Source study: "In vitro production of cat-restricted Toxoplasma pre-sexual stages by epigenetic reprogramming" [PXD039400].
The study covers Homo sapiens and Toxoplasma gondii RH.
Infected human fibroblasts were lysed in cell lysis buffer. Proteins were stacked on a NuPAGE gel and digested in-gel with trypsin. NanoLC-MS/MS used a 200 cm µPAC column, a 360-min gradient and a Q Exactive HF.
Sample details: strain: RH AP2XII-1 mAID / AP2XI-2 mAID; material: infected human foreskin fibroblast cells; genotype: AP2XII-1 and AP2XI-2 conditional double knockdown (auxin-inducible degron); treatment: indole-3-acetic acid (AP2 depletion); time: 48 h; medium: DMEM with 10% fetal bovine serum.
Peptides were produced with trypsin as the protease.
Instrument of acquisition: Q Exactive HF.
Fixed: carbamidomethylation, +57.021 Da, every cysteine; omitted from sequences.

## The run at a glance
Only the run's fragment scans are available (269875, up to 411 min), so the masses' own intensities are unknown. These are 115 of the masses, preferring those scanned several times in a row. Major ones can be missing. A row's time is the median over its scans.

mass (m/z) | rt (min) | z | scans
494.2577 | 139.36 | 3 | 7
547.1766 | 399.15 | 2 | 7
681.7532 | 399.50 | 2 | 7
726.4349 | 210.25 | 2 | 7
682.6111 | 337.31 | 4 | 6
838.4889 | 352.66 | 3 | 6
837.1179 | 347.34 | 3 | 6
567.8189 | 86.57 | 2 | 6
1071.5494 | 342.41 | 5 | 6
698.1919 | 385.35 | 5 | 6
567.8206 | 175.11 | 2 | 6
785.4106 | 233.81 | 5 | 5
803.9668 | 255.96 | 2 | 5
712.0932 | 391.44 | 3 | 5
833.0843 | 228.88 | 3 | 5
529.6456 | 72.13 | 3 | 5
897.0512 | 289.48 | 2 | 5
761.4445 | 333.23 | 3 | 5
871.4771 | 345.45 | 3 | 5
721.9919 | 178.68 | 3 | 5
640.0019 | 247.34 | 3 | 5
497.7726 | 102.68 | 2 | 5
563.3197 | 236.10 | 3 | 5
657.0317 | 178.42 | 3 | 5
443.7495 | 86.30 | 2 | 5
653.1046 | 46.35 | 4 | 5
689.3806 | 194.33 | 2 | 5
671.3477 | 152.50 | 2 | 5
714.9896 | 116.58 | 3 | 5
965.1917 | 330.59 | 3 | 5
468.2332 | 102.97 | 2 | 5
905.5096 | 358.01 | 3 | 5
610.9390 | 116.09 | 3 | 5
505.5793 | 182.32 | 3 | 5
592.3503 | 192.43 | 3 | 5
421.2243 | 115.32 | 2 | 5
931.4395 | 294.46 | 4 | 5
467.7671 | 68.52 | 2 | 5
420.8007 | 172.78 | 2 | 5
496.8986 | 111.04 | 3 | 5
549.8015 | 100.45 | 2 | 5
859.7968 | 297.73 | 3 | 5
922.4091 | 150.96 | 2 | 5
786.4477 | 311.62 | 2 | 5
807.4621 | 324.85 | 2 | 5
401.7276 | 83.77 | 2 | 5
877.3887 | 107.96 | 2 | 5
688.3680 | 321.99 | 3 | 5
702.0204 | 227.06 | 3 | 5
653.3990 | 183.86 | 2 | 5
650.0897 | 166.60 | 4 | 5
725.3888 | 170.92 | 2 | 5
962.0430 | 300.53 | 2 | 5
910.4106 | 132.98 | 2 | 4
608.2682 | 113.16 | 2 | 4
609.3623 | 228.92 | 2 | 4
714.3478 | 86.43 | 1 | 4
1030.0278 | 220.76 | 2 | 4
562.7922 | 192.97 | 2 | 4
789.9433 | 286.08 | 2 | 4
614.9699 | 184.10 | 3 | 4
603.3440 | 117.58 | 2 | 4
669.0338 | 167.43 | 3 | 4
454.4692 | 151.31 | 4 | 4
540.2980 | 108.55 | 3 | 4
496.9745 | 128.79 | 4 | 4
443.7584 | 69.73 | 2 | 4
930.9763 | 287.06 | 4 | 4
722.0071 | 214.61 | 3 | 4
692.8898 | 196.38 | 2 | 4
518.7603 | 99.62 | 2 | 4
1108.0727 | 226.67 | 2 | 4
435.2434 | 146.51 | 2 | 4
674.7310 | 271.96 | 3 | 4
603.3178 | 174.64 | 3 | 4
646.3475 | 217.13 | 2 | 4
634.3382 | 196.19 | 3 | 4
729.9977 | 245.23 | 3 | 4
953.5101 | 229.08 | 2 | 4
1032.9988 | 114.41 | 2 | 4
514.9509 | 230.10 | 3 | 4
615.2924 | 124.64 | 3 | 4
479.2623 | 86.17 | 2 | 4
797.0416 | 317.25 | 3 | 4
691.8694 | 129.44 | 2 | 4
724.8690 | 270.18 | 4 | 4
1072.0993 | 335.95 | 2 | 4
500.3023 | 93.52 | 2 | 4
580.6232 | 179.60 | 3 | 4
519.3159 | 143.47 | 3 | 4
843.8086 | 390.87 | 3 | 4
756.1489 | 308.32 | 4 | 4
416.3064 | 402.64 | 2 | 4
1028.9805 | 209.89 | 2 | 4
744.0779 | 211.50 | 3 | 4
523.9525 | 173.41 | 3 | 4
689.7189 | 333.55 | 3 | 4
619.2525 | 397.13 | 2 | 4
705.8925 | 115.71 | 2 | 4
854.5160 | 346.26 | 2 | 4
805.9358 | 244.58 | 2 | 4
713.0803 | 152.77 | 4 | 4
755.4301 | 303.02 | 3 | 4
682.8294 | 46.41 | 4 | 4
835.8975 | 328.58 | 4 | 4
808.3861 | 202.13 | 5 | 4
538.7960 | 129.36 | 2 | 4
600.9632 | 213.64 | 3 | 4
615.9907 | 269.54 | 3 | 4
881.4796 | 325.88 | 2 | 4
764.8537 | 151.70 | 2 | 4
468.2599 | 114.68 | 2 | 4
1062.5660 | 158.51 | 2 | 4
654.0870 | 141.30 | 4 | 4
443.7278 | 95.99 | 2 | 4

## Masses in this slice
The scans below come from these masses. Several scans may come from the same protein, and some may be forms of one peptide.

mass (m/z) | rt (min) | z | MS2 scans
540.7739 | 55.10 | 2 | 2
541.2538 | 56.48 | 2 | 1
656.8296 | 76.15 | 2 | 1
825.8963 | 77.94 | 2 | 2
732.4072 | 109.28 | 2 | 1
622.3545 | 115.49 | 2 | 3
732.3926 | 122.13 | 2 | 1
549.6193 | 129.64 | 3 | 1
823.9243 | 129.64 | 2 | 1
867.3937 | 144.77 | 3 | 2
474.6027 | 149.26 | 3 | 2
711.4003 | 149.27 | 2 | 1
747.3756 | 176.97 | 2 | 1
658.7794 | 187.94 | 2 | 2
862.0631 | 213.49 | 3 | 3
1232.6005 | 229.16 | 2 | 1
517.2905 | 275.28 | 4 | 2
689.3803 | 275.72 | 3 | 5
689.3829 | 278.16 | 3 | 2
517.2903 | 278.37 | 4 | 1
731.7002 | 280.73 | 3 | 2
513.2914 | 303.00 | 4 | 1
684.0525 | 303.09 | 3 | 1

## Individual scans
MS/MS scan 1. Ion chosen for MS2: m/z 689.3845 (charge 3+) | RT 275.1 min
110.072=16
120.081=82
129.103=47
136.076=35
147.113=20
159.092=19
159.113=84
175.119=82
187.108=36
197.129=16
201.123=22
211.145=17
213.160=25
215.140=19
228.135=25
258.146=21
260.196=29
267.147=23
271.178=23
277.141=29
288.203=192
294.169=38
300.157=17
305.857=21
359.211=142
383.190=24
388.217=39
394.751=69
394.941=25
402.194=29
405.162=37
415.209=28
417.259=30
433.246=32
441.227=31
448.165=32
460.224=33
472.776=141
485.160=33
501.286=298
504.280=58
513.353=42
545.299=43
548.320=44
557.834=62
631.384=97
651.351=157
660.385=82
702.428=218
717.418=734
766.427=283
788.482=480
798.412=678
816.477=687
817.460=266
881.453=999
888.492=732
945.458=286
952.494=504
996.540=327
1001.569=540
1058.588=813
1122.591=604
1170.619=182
Labelled peaks: y1 at 175.119, y2 at 288.203, y4 at 548.320, y6 at 766.427, y7 at 881.453, y7^2+ at 441.227, y8 at 952.494, y10 at 1122.591, b2 at 294.169, b6 at 660.385, b7 at 717.418, b7^2+ at 359.211, b8 at 816.477, b9^2+ at 472.776, b10 at 1001.569, b10^2+ at 501.286, b11^2+ at 557.834, y2-17 at 271.178, y6-64 at 702.428, y7-64 at 817.460, y8-64 at 888.492, b2-17 at 277.141, b3-18^2+ at 187.108, int(PV) at 197.129, int(VQ) at 228.135, int(LAD) at 300.157, H immonium at 110.072, F immonium at 120.081
Interpretation: HRPVGLGVQGLADAFM(+15.99)LLR
Match probability: 99%

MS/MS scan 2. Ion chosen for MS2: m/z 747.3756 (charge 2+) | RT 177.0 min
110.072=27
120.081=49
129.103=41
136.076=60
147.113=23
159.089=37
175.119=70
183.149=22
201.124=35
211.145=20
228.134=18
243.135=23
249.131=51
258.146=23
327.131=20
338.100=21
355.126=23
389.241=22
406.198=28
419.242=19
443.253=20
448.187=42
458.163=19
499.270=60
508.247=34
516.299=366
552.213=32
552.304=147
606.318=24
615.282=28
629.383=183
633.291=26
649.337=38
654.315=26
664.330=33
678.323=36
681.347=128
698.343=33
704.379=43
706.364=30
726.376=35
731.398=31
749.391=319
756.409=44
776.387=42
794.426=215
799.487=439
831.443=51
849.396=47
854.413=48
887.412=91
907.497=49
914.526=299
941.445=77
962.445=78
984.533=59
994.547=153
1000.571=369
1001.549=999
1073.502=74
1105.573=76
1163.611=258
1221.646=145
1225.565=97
Labelled peaks: y1 at 175.119, y3 at 419.242, y4 at 516.299, y5 at 629.383, y7 at 799.487, y8 at 914.526, y9 at 1001.549, y11 at 1221.646, y4-17 at 499.270, y9-17 at 984.533, int(LP-28) at 183.149, int(LP) at 211.145, Y immonium at 136.076
Interpretation: GTNGYSN(+0.98)GLLPMLR
Match probability: 99%

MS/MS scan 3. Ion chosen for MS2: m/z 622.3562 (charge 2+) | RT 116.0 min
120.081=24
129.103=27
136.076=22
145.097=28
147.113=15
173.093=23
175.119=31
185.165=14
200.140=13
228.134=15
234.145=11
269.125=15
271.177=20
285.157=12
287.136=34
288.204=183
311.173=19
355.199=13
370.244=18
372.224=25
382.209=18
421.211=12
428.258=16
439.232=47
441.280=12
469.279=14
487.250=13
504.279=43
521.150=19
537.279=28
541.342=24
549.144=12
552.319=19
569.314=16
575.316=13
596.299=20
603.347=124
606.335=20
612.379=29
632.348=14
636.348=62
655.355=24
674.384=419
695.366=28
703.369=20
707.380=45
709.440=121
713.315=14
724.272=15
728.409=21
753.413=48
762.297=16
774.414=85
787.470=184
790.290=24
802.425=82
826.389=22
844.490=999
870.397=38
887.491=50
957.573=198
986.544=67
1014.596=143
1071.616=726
Labelled peaks: y1 at 175.119, y2 at 288.204, y4 at 504.279, y5 at 603.347, y6 at 674.384, y7 at 787.470, y8 at 844.490, y9 at 957.573, y10 at 1014.596, y11 at 1071.616, b2 at 173.093, b4 at 287.136, y2-17 at 271.177, y4-17 at 487.250, b4-18 at 269.125, b5-18 at 382.209, b6-18 at 439.232, b7-18 at 552.319, a2 at 145.097, int(GGL) at 228.134, int(GGLG) at 285.157
Interpretation: TAGGLGLAVTDIR
Match probability: 99%

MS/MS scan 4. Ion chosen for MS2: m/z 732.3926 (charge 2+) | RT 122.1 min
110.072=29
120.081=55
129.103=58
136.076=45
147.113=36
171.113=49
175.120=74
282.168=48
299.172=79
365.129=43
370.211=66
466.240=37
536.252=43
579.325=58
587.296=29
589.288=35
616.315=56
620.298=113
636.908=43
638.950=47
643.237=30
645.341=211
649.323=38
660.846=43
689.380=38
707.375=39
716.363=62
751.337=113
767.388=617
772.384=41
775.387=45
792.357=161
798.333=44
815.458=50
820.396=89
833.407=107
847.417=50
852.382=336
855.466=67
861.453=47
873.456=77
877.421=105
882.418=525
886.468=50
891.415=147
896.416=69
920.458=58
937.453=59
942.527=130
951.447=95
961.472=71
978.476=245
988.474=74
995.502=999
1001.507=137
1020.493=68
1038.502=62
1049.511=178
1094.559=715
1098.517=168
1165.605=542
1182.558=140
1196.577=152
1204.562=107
Labelled peaks: y1 at 175.120, y5 at 579.325, y7 at 767.388, y8 at 882.418, y9 at 995.502, y10 at 1094.559, y11 at 1165.605, b2 at 171.113, b3 at 299.172, b4 at 370.211, y9-17 at 978.476, Y immonium at 136.076
Interpretation: VAQAVIN(+0.98)GMYAGIR
Match probability: 99%

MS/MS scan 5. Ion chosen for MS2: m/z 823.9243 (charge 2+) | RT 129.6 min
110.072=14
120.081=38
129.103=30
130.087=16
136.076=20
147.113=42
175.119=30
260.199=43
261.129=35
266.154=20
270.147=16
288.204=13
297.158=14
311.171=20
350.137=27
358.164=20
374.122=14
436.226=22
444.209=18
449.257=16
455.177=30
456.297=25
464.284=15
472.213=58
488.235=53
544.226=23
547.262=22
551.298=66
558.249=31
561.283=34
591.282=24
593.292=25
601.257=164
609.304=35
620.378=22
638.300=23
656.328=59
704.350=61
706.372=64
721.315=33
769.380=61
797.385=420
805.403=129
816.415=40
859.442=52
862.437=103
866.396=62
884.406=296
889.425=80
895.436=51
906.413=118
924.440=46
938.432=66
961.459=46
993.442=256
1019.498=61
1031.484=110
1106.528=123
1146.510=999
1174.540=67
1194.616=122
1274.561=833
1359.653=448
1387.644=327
Labelled peaks: y1 at 147.113, y2 at 260.199, b4 at 472.213, b5 at 601.257, b7 at 797.385, b8 at 884.406, b9 at 1031.484, b10 at 1146.510, b11 at 1274.561, b12 at 1387.644, y1-18 at 129.103, y1-17 at 130.087, b8-18 at 866.396, a7 at 769.380, a12 at 1359.653, int(SFD) at 350.137, F immonium at 120.081
Interpretation: RGEEEPVSFDQILK
Match probability: 99%

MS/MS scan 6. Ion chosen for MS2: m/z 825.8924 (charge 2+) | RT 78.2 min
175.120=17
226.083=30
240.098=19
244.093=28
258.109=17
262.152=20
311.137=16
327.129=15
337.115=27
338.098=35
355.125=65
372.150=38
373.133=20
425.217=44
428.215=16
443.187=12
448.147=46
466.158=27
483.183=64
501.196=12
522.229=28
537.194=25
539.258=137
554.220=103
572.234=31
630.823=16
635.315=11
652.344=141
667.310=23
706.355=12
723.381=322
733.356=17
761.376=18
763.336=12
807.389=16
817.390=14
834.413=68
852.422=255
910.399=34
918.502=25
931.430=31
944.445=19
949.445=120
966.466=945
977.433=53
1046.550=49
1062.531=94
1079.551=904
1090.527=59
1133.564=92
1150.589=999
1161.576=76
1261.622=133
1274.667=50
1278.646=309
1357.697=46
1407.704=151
Labelled peaks: y1 at 175.120, y2 at 262.152, y3 at 425.217, y4 at 539.258, y5 at 652.344, y6 at 723.381, y7 at 852.422, y8 at 966.466, y9 at 1079.551, y10 at 1150.589, y11 at 1278.646, y13^2+ at 761.376, b2 at 244.093, b3 at 373.133, b4 at 501.196, b5 at 572.234, y4-17 at 522.229, y5-17 at 635.315, y6-17 at 706.355, y7-18 at 834.413, y8-17 at 949.445, y9-17 at 1062.531, y10-17 at 1133.564, y11-17 at 1261.622, y11-18^2+ at 630.823, b2-18 at 226.083, b3-18 at 355.125, b4-18 at 483.183, b5-18 at 554.220, b6-18 at 667.310, b8-18 at 910.399, int(EQ-18) at 240.098, int(EQ) at 258.109, int(NEQ) at 372.150, int(ALNE) at 428.215, int(NEQA) at 443.187
Interpretation: ENEQALNEALNYSR
Match probability: 99%

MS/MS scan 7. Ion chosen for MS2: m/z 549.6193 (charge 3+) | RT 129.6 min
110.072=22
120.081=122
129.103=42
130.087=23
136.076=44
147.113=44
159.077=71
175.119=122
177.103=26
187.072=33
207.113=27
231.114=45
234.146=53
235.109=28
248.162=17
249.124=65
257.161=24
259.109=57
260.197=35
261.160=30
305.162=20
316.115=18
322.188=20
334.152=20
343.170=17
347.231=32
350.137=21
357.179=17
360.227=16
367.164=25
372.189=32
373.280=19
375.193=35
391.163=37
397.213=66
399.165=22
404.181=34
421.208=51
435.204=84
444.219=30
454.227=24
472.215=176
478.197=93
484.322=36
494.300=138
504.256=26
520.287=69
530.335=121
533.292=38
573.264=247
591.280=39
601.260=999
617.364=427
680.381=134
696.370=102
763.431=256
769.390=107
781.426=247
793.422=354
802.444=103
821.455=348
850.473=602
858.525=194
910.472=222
Same neutral mass as scan 5, at another charge and at about the same time. Shared peaks include that scan's b4, b5, y1 and y2.
Labelled peaks: y1 at 147.113, y2 at 260.197, y3 at 373.280, y6 at 763.431, y7 at 850.473, b3 at 343.170, b4 at 472.215, b5 at 601.260, y1-18 at 129.103, y1-17 at 130.087, y4-17 at 484.322, a4 at 444.219, a5 at 573.264, int(GEE) at 316.115, int(SFD) at 350.137, int(DQI) at 357.179, int(FDQ) at 391.163, int(SFDQ) at 478.197, F immonium at 120.081
Interpretation: RGEEEPVSFDQILK
Match probability: 99%

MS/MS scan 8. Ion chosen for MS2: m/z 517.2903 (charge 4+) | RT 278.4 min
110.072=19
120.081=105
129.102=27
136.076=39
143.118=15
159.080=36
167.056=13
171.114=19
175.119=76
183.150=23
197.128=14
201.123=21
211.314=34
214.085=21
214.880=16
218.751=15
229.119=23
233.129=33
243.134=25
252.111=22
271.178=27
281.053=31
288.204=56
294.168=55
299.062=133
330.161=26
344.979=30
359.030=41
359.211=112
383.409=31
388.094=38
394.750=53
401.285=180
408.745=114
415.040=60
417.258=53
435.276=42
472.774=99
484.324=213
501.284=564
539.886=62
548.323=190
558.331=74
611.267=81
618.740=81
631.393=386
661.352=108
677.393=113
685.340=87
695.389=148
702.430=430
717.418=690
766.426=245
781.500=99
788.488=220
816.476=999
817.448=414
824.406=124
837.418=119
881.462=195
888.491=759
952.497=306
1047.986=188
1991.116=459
Same neutral mass as scan 1, in a different charge state, but 3 min later. Recurring here: scan 1's b9^2+, b10^2+, y1, y2, y4, y6, y7 and y8.
Labelled peaks: y1 at 175.119, y2 at 288.204, y3 at 401.285, y4 at 548.323, y5 at 695.389, y6 at 766.426, y7 at 881.462, y8 at 952.497, b2 at 294.168, b7 at 717.418, b7^2+ at 359.211, b8 at 816.476, b8^2+ at 408.745, b9^2+ at 472.774, b10^2+ at 501.284, y2-17 at 271.178, y4-64 at 484.324, y5-64 at 631.393, y6-64 at 702.430, y8-64 at 888.491, a8 at 788.488, int(GL-28) at 143.118, int(GL) at 171.114, int(PV) at 197.128, H immonium at 110.072, F immonium at 120.081
Interpretation: HRPVGLGVQGLADAFM(+15.99)LLR
Match probability: 99%

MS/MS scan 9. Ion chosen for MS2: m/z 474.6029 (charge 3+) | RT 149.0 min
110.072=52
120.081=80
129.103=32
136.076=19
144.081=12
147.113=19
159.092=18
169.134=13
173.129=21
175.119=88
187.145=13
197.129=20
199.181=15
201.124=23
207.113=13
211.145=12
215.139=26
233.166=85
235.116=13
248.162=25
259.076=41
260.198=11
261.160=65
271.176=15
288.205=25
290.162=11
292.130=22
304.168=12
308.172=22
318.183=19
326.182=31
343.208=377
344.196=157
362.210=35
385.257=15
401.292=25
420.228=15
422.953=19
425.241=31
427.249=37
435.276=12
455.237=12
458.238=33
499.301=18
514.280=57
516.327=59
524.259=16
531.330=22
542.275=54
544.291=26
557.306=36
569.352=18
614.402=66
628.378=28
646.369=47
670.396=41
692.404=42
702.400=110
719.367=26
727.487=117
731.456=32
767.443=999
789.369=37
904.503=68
Labelled peaks: y1 at 175.119, y3 at 343.208, y4 at 458.238, y5 at 557.306, y6 at 670.396, y7 at 767.443, y8 at 904.503, b2 at 201.124, y3-17 at 326.182, a2 at 173.129, int(PL) at 211.145, int(SFG) at 292.130, int(GLH) at 308.172, int(FGL) at 318.183, int(PLVD) at 425.241, H immonium at 110.072, F immonium at 120.081
Interpretation: LSFGLHPLVDPAR
Match probability: 99%

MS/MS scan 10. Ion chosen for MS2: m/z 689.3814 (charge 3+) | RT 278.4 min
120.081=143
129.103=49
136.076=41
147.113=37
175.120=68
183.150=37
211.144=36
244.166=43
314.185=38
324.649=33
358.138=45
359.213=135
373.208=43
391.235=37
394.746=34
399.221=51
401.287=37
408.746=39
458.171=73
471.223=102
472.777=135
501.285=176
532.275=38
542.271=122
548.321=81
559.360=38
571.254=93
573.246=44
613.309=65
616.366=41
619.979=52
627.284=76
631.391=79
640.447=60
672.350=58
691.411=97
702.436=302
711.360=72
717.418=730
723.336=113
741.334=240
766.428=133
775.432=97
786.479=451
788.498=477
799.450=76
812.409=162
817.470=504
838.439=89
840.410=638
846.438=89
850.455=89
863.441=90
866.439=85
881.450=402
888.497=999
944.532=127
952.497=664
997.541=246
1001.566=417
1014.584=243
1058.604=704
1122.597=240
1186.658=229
The same precursor as scan 1, but 3 min later. The peaks in common include that scan's b10, b10^2+, y1, y4, y6, y7, y8 and y10.
Labelled peaks: y1 at 175.120, y3 at 401.287, y4 at 548.321, y6 at 766.428, y7 at 881.450, y8 at 952.497, y10 at 1122.597, b7 at 717.418, b7^2+ at 359.213, b8^2+ at 408.746, b9 at 944.532, b9^2+ at 472.777, b10 at 1001.566, b10^2+ at 501.285, y5-64 at 631.391, y7-18 at 863.441, y8-64 at 888.497, y10-64 at 1058.604, y11-64 at 1186.658, b3-18 at 373.208, b8-17 at 799.450, F immonium at 120.081
Interpretation: HRPVGLGVQGLADAFM(+15.99)LLR
Match probability: 99%

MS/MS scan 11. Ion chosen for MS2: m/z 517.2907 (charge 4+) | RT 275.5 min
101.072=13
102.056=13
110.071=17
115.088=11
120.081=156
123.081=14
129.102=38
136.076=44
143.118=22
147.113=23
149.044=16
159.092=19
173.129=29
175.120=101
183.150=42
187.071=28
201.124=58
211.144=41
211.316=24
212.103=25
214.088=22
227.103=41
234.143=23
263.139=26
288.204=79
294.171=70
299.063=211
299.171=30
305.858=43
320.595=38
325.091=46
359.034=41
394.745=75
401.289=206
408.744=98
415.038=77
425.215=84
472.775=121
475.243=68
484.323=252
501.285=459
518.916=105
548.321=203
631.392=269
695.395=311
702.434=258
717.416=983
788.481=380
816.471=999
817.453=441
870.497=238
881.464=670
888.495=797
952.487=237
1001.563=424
Same precursor as scan 8, but 3 min earlier. The peaks in common include scan 8's b10^2+, y1, y2, y3, y4, y5, y7 and y8.
Labelled peaks: y1 at 175.120, y2 at 288.204, y3 at 401.289, y4 at 548.321, y5 at 695.395, y7 at 881.464, y8 at 952.487, b2 at 294.171, b7 at 717.416, b8 at 816.471, b8^2+ at 408.744, b9^2+ at 472.775, b10 at 1001.563, b10^2+ at 501.285, y4-64 at 484.323, y5-64 at 631.392, y6-64 at 702.434, y7-64 at 817.453, y8-64 at 888.495, int(AD) at 187.071, int(QGL) at 299.171, Q immonium at 101.072, H immonium at 110.071, F immonium at 120.081
Interpretation: HRPVGLGVQGLADAFM(+15.99)LLR
Match probability: 99%

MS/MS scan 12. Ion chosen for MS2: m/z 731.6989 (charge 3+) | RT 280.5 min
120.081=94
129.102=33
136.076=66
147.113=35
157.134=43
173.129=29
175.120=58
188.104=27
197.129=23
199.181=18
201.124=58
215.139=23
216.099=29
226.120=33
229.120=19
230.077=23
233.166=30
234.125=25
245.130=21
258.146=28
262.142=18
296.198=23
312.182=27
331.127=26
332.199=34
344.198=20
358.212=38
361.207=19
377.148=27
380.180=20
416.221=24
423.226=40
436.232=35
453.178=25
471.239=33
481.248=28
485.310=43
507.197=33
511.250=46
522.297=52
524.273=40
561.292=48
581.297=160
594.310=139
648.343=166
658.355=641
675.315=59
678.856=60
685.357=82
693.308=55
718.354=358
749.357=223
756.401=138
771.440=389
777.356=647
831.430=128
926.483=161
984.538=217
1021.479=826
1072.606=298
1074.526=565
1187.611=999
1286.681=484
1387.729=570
Labelled peaks: y1 at 147.113, y2 at 262.142, y3 at 361.207, y4 at 524.273, y5 at 581.297, y6 at 718.354, y7 at 831.430, y7^2+ at 416.221, y9 at 1074.526, y10 at 1187.611, y10^2+ at 594.310, y11 at 1286.681, y12 at 1387.729, b2 at 216.099, y1-18 at 129.102, y12-18^2+ at 685.357, a2 at 188.104, int(TV-28) at 173.129, int(LT-18) at 197.129, int(TV) at 201.124, int(LT) at 215.139, int(ID) at 229.120, int(DN) at 230.077, int(TDN) at 331.127, int(DNF) at 377.148, int(QLHG) at 436.232, int(LHGY) at 471.239, F immonium at 120.081, Y immonium at 136.076
Interpretation: NTTDNFLTVIDQLHGYVDK
Match probability: 99%

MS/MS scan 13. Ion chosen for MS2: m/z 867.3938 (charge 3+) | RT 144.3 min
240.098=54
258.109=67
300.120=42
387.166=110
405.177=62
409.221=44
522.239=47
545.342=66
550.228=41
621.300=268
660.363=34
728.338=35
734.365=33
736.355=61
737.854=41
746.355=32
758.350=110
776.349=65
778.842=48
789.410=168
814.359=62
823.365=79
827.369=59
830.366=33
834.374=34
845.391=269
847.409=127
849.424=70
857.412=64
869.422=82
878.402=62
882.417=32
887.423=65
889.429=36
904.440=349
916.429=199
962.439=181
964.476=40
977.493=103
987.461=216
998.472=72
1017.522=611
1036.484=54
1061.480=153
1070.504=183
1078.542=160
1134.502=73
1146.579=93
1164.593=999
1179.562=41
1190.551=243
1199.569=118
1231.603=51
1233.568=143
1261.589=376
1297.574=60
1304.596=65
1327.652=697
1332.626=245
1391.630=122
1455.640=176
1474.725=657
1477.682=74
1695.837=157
Labelled peaks: y3 at 409.221, y5 at 621.300, y6 at 758.350, y9 at 987.461, y10 at 1134.502, y11 at 1297.574, y13 at 1455.640, y14^2+ at 778.842, y16^2+ at 878.402, b8 at 845.391, b9 at 916.429, y10-64 at 1070.504, y11-64 at 1233.568, y13-64 at 1391.630, y15-17^2+ at 834.374, b3-18 at 300.120, b8-18 at 827.369
Interpretation: TSELDDLAAQTSAYM(+15.99)AASHPDFSR
Match probability: 90%
Apparently also in the isolation window: EQFYFLDEDRLEK (2+), giving b2 at 258.109, b3 at 405.177, y4 at 545.342, y6 at 789.410, y7 at 904.440, y8 at 1017.522, y9 at 1164.593, y10 at 1327.652, y11 at 1474.725

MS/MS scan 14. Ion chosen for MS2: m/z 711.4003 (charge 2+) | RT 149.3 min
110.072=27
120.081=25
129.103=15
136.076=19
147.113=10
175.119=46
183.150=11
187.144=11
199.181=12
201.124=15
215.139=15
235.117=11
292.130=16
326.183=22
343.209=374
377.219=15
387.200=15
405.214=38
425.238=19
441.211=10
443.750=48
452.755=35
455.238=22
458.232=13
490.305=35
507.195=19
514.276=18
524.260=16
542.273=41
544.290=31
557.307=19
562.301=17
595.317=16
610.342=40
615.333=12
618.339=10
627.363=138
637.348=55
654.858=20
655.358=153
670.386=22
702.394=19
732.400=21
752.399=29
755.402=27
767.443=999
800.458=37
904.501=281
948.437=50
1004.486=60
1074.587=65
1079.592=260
Same neutral mass as scan 9, in a different charge state and at about the same time. The peaks in common include scan 9's b2, y1, y3, y4, y5, y6, y7 and y8.
Labelled peaks: y1 at 175.119, y3 at 343.209, y4 at 458.232, y5 at 557.307, y6 at 670.386, y7 at 767.443, y8 at 904.501, y8^2+ at 452.755, y12^2+ at 654.858, b2 at 201.124, b4 at 405.214, b6 at 655.358, b10 at 1079.592, y3-17 at 326.183, y4-17 at 441.211, y8-18^2+ at 443.750, b4-18 at 387.200, b6-18 at 637.348, b12-18^2+ at 615.333, a4 at 377.219, a6 at 627.363, precursor-18^2+ at 702.394, int(SFG) at 292.130, int(PLVD) at 425.238, int(FGLH) at 455.238, H immonium at 110.072, F immonium at 120.081
Interpretation: LSFGLHPLVDPAR
Match probability: 99%

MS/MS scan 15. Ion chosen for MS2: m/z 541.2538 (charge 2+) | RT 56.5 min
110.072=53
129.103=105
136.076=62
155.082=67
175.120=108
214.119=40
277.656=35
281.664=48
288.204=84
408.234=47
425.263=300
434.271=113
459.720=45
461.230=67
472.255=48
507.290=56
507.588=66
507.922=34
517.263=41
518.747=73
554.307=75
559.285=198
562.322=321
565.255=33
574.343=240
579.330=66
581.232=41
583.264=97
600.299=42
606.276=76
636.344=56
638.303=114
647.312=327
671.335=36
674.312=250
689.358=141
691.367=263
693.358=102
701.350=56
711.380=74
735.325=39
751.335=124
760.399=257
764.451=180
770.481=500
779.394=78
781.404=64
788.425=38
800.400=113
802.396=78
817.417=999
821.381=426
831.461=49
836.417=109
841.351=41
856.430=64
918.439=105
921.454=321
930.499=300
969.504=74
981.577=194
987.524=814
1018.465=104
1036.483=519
Labelled peaks: y1 at 175.120, y4 at 472.255, y5 at 559.285, y6 at 674.312, y7 at 821.381, y8 at 918.439, y8^2+ at 459.720, Y immonium at 136.076
Interpretation: YPFDSPEAR
Match probability: 90%

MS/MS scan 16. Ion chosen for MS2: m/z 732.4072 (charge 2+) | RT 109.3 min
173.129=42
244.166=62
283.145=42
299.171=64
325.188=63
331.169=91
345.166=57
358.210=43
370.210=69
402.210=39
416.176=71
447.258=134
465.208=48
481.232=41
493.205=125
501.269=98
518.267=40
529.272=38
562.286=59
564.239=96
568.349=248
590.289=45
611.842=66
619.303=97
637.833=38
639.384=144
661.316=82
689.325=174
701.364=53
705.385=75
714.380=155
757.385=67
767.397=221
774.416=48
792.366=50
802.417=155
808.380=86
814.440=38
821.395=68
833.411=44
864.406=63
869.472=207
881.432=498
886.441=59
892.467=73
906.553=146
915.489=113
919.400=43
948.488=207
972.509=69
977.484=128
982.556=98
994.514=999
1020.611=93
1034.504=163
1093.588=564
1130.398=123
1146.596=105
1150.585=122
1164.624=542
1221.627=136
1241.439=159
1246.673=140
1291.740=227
Labelled peaks: y7 at 767.397, y8 at 881.432, y9 at 994.514, y10 at 1093.588, y11 at 1164.624, b3 at 299.171, b4 at 370.210, y8-17 at 864.406, y9-17 at 977.484
Interpretation: VAQAVINGMYAGIR isolated at M+1
Match probability: 75%

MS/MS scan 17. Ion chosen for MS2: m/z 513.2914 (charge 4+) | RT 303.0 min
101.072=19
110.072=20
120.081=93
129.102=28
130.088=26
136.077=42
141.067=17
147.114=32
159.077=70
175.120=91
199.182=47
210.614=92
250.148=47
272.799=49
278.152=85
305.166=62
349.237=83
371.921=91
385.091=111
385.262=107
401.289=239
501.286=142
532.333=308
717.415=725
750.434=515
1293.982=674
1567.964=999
Against scan 10, the neutral mass is about 15.99 Da lighter. The peaks in common include that scan's b7, b10^2+, y1 and y3. Moved by the same mass: that scan's y4 to 532.333, y6 to 750.434.
Labelled peaks: y1 at 175.120, y3 at 401.289, y4 at 532.333, y6 at 750.434, b7 at 717.415, b10^2+ at 501.286, Q immonium at 101.072, H immonium at 110.072, F immonium at 120.081
Interpretation: HRPVGLGVQGLADAFMLLR
Match probability: 90%

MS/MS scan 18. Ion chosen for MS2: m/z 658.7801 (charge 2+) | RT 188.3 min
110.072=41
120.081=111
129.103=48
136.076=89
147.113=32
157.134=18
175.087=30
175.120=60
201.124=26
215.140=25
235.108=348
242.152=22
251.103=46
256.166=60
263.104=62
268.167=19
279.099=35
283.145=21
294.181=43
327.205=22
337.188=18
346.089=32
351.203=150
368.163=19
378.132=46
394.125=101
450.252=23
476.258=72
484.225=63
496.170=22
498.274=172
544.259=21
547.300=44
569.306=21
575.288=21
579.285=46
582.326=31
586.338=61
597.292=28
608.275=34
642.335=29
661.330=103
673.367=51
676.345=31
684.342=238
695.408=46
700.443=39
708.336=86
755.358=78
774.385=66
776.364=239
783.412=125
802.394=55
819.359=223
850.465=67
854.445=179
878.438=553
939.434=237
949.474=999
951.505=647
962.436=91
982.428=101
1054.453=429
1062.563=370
Labelled peaks: y1 at 147.113, y2 at 294.181, y3 at 351.203, y4 at 498.274, y5 at 661.330, y6 at 776.364, y7 at 939.434, y8 at 1054.453, b2 at 263.104, b3 at 378.132, y1-18 at 129.103, a2 at 235.108, int(YFG) at 368.163, int(DYD) at 394.125, F immonium at 120.081, Y immonium at 136.076
Interpretation: DFDYDYFGFK
Match probability: 99%

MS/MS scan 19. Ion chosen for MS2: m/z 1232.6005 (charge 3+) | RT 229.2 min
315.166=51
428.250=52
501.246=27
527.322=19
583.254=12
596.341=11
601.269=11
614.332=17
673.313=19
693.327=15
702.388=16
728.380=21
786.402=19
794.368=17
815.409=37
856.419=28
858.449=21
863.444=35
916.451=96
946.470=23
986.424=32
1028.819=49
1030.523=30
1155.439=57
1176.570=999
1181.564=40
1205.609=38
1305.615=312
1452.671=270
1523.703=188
Labelled peaks: y3 at 501.246, y4 at 614.332, y5 at 728.380, y6 at 815.409, y7 at 916.451, y9 at 1176.570, y10 at 1305.615, y11 at 1452.671, y12 at 1523.703, b3 at 315.166, b4 at 428.250, b5 at 527.322, b8 at 858.449, y20-17^2+ at 1181.564, b6-18 at 596.341, int(PM(+15.99)PTAS) at 601.269
Interpretation: NSLLVSPM(+15.99)PTASTSQILGNNEAFEPYTSNIYYR isolated at M+2
Match probability: 70%
Next best: NSLLVSPM(+15.99)PTASTSQILGN(+0.98)NEAFEPYTSNIYYR isolated at M+1 (confidence 10%); NSLLVSPM(+15.99)PTASTSQILGNN(+0.98)EAFEPYTSNIYYR isolated at M+1 (confidence 5%)
A deamidated peptide is hard to tell from a heavier isotope of the unmodified one.

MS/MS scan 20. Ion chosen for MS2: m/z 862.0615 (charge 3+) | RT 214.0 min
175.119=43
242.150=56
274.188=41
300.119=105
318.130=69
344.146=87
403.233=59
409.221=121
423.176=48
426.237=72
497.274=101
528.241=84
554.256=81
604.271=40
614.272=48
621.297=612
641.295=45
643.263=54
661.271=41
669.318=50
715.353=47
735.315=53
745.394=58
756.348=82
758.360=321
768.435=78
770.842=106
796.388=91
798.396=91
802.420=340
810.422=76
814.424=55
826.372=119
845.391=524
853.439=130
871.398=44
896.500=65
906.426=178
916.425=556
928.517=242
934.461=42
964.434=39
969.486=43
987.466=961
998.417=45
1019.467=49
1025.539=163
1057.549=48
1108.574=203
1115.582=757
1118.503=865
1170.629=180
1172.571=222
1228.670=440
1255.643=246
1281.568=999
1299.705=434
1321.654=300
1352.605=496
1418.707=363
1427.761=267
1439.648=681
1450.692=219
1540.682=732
Against scan 13, this peptide measures about 16.00 Da lighter. Shared peaks include scan 13's b8, b9, y3, y5, y6 and y9. Shifted by that mass, divided by the ion's charge: that scan's y10 to 1118.503, y11 to 1281.568, y13 to 1439.648, y14^2+ to 770.842.
Labelled peaks: y1 at 175.119, y3 at 409.221, y5 at 621.297, y6 at 758.360, y9 at 987.466, y10 at 1118.503, y11 at 1281.568, y11^2+ at 641.295, y12 at 1352.605, y13 at 1439.648, y14 at 1540.682, y14^2+ at 770.842, b3 at 318.130, b6 at 661.271, b8 at 845.391, b9 at 916.425, y5-17 at 604.271, y15-17^2+ at 826.372, b3-18 at 300.119, b6-18 at 643.263, b7-18 at 756.348, int(LDD) at 344.146
Interpretation: TSELDDLAAQTSAYMAASHPDFSR
Match probability: 99%

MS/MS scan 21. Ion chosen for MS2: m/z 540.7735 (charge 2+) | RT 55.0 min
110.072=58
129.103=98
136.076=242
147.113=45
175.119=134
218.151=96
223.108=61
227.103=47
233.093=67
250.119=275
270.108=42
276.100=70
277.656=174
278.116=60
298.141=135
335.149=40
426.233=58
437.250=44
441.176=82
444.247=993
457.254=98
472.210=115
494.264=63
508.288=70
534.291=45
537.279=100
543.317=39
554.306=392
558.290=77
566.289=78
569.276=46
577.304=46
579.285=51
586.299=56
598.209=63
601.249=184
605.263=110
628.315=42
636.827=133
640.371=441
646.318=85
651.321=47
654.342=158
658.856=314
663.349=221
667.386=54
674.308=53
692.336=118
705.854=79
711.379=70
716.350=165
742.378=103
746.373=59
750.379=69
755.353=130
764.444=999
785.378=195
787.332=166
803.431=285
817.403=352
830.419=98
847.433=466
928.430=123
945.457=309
Labelled peaks: y1 at 147.113, y2 at 218.151, y4 at 444.247, y5 at 543.317, y6 at 640.371, y7 at 803.431, b2 at 278.116, b3 at 441.176, y1-18 at 129.103, y4-18 at 426.233, b6-18 at 716.350, a2 at 250.119, int(PEA) at 298.141, int(PVPEA) at 494.264, Y immonium at 136.076
Interpretation: NYYPVPEAK
Match probability: 99%

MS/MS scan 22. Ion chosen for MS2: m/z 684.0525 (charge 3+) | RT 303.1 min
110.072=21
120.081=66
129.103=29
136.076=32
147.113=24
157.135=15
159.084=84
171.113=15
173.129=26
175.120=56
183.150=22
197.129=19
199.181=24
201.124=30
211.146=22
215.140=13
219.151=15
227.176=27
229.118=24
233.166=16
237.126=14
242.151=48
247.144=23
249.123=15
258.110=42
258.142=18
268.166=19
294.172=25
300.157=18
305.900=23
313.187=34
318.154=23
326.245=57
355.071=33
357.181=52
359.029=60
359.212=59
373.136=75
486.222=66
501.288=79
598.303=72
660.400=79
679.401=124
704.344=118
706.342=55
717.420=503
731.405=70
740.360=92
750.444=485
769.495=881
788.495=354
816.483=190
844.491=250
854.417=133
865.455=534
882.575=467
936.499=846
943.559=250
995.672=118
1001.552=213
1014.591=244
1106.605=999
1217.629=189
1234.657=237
The same neutral mass as scan 17, in a different charge state and at about the same time. Shared peaks include scan 17's b7, b10^2+, y1 and y6.
Labelled peaks: y1 at 175.120, y5 at 679.401, y6 at 750.444, y7 at 865.455, y8 at 936.499, y10 at 1106.605, y11 at 1234.657, b2 at 294.172, b6 at 660.400, b7 at 717.420, b7^2+ at 359.212, b8 at 816.483, b10 at 1001.552, b10^2+ at 501.288, y11-17 at 1217.629, a8 at 788.495, int(GL) at 171.113, int(PV) at 197.129, int(LL-28) at 199.181, int(LL) at 227.176, int(GLA) at 242.151, int(LAD) at 300.157, int(GLAD) at 357.181, H immonium at 110.072, F immonium at 120.081
Interpretation: HRPVGLGVQGLADAFMLLR
Match probability: 99%
Apparently also in the isolation window: DAADLLSPLALLR (2+), giving b3 at 258.110, b4 at 373.136, b5 at 486.222, y7 at 769.495, y8 at 882.575

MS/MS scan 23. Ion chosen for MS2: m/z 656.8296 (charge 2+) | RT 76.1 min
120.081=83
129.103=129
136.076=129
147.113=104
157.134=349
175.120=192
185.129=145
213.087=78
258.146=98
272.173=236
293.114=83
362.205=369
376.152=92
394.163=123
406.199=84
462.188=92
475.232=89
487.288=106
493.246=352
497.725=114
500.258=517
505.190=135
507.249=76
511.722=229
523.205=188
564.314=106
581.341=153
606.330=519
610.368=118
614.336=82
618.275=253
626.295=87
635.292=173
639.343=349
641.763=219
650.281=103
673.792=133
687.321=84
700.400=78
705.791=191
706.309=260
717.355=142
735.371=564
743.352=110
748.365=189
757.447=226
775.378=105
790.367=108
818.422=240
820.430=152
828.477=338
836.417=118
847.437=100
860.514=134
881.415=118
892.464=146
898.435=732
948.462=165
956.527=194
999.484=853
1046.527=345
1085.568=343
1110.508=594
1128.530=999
Labelled peaks: y1 at 147.113, y3 at 362.205, y4 at 493.246, y5 at 606.330, y6 at 735.371, y7 at 898.435, y8 at 999.484, y9 at 1128.530, b2 at 185.129, y1-18 at 129.103, y2-17 at 258.146, y4-18 at 475.232, y7-17 at 881.415, y9-18 at 1110.508, a2 at 157.134, int(YE) at 293.114, int(ETY-18) at 376.152, int(ETY) at 394.163, int(YEL) at 406.199, int(IETY) at 507.249, int(ETYE) at 523.205, Y immonium at 136.076
Interpretation: AIETYELMSQK
Match probability: 99%

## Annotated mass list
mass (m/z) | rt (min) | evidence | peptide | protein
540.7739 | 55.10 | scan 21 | NYYPVPEAK | Ribonucleoside-diphosphate reductase (B9PYC5)
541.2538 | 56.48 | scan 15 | YPFDSPEAR | Ribonucleoside-diphosphate reductase (B9PYC5)
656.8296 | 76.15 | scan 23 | AIETYELMSQK | Ribonucleoside-diphosphate reductase (B9PYC5)
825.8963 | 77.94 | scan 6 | ENEQALNEALNYSR | Ribonucleoside-diphosphate reductase (B9PYC5)
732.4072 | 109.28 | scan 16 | VAQAVINGMYAGIR isolated at M+1 (uncertain) | Ribonucleoside-diphosphate reductase (B9PYC5), if the peptide is right
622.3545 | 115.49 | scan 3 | TAGGLGLAVTDIR | Ribonucleoside-diphosphate reductase (B9PYC5)
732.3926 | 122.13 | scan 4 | VAQAVIN(+0.98)GMYAGIR | Ribonucleoside-diphosphate reductase (B9PYC5)
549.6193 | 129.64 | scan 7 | RGEEEPVSFDQILK | Ribonucleoside-diphosphate reductase (B9PYC5)
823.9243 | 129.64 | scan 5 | RGEEEPVSFDQILK | Ribonucleoside-diphosphate reductase (B9PYC5)
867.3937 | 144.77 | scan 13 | TSELDDLAAQTSAYM(+15.99)AASHPDFSR | Ribonucleoside-diphosphate reductase (B9PYC5)
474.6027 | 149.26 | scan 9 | LSFGLHPLVDPAR | Ribonucleoside-diphosphate reductase (B9PYC5)
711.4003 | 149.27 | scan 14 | LSFGLHPLVDPAR | Ribonucleoside-diphosphate reductase (B9PYC5)
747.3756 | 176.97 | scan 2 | GTNGYSN(+0.98)GLLPMLR | Ribonucleoside-diphosphate reductase (B9PYC5)
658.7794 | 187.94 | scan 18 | DFDYDYFGFK | Ribonucleoside-diphosphate reductase (B9PYC5)
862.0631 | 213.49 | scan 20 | TSELDDLAAQTSAYMAASHPDFSR | Ribonucleoside-diphosphate reductase (B9PYC5)
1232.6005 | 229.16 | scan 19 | NSLLVSPM(+15.99)PTASTSQILGNNEAFEPYTSNIYYR isolated at M+2 (uncertain) | Ribonucleoside-diphosphate reductase (B9PYC5)
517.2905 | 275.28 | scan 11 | HRPVGLGVQGLADAFM(+15.99)LLR | Ribonucleoside-diphosphate reductase (B9PYC5)
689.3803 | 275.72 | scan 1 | HRPVGLGVQGLADAFM(+15.99)LLR | Ribonucleoside-diphosphate reductase (B9PYC5)
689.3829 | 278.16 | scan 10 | HRPVGLGVQGLADAFM(+15.99)LLR | Ribonucleoside-diphosphate reductase (B9PYC5)
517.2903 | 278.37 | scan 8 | HRPVGLGVQGLADAFM(+15.99)LLR | Ribonucleoside-diphosphate reductase (B9PYC5)
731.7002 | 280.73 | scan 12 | NTTDNFLTVIDQLHGYVDK | Ribonucleoside-diphosphate reductase (B9PYC5)
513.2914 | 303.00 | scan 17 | HRPVGLGVQGLADAFMLLR | Ribonucleoside-diphosphate reductase (B9PYC5)
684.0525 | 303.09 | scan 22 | HRPVGLGVQGLADAFMLLR | Ribonucleoside-diphosphate reductase (B9PYC5)

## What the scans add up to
- Scans 1, 2, 3, 4, 5, 6, 7, 8, 9, 10, 11, 12, 13, 14, 15, 17, 18, 19, 20, 21, 22 and 23: 14 peptides of Ribonucleoside-diphosphate reductase (BN1205_013310, B9PYC5, Toxoplasma gondii). These scans cover residues 66-79, 84-134, 147-165, 183-206, 243-253, 301-313, 321-334, 542-550, 556-583 and 654-686 of its 877 residues. Scan 16 may belong here too.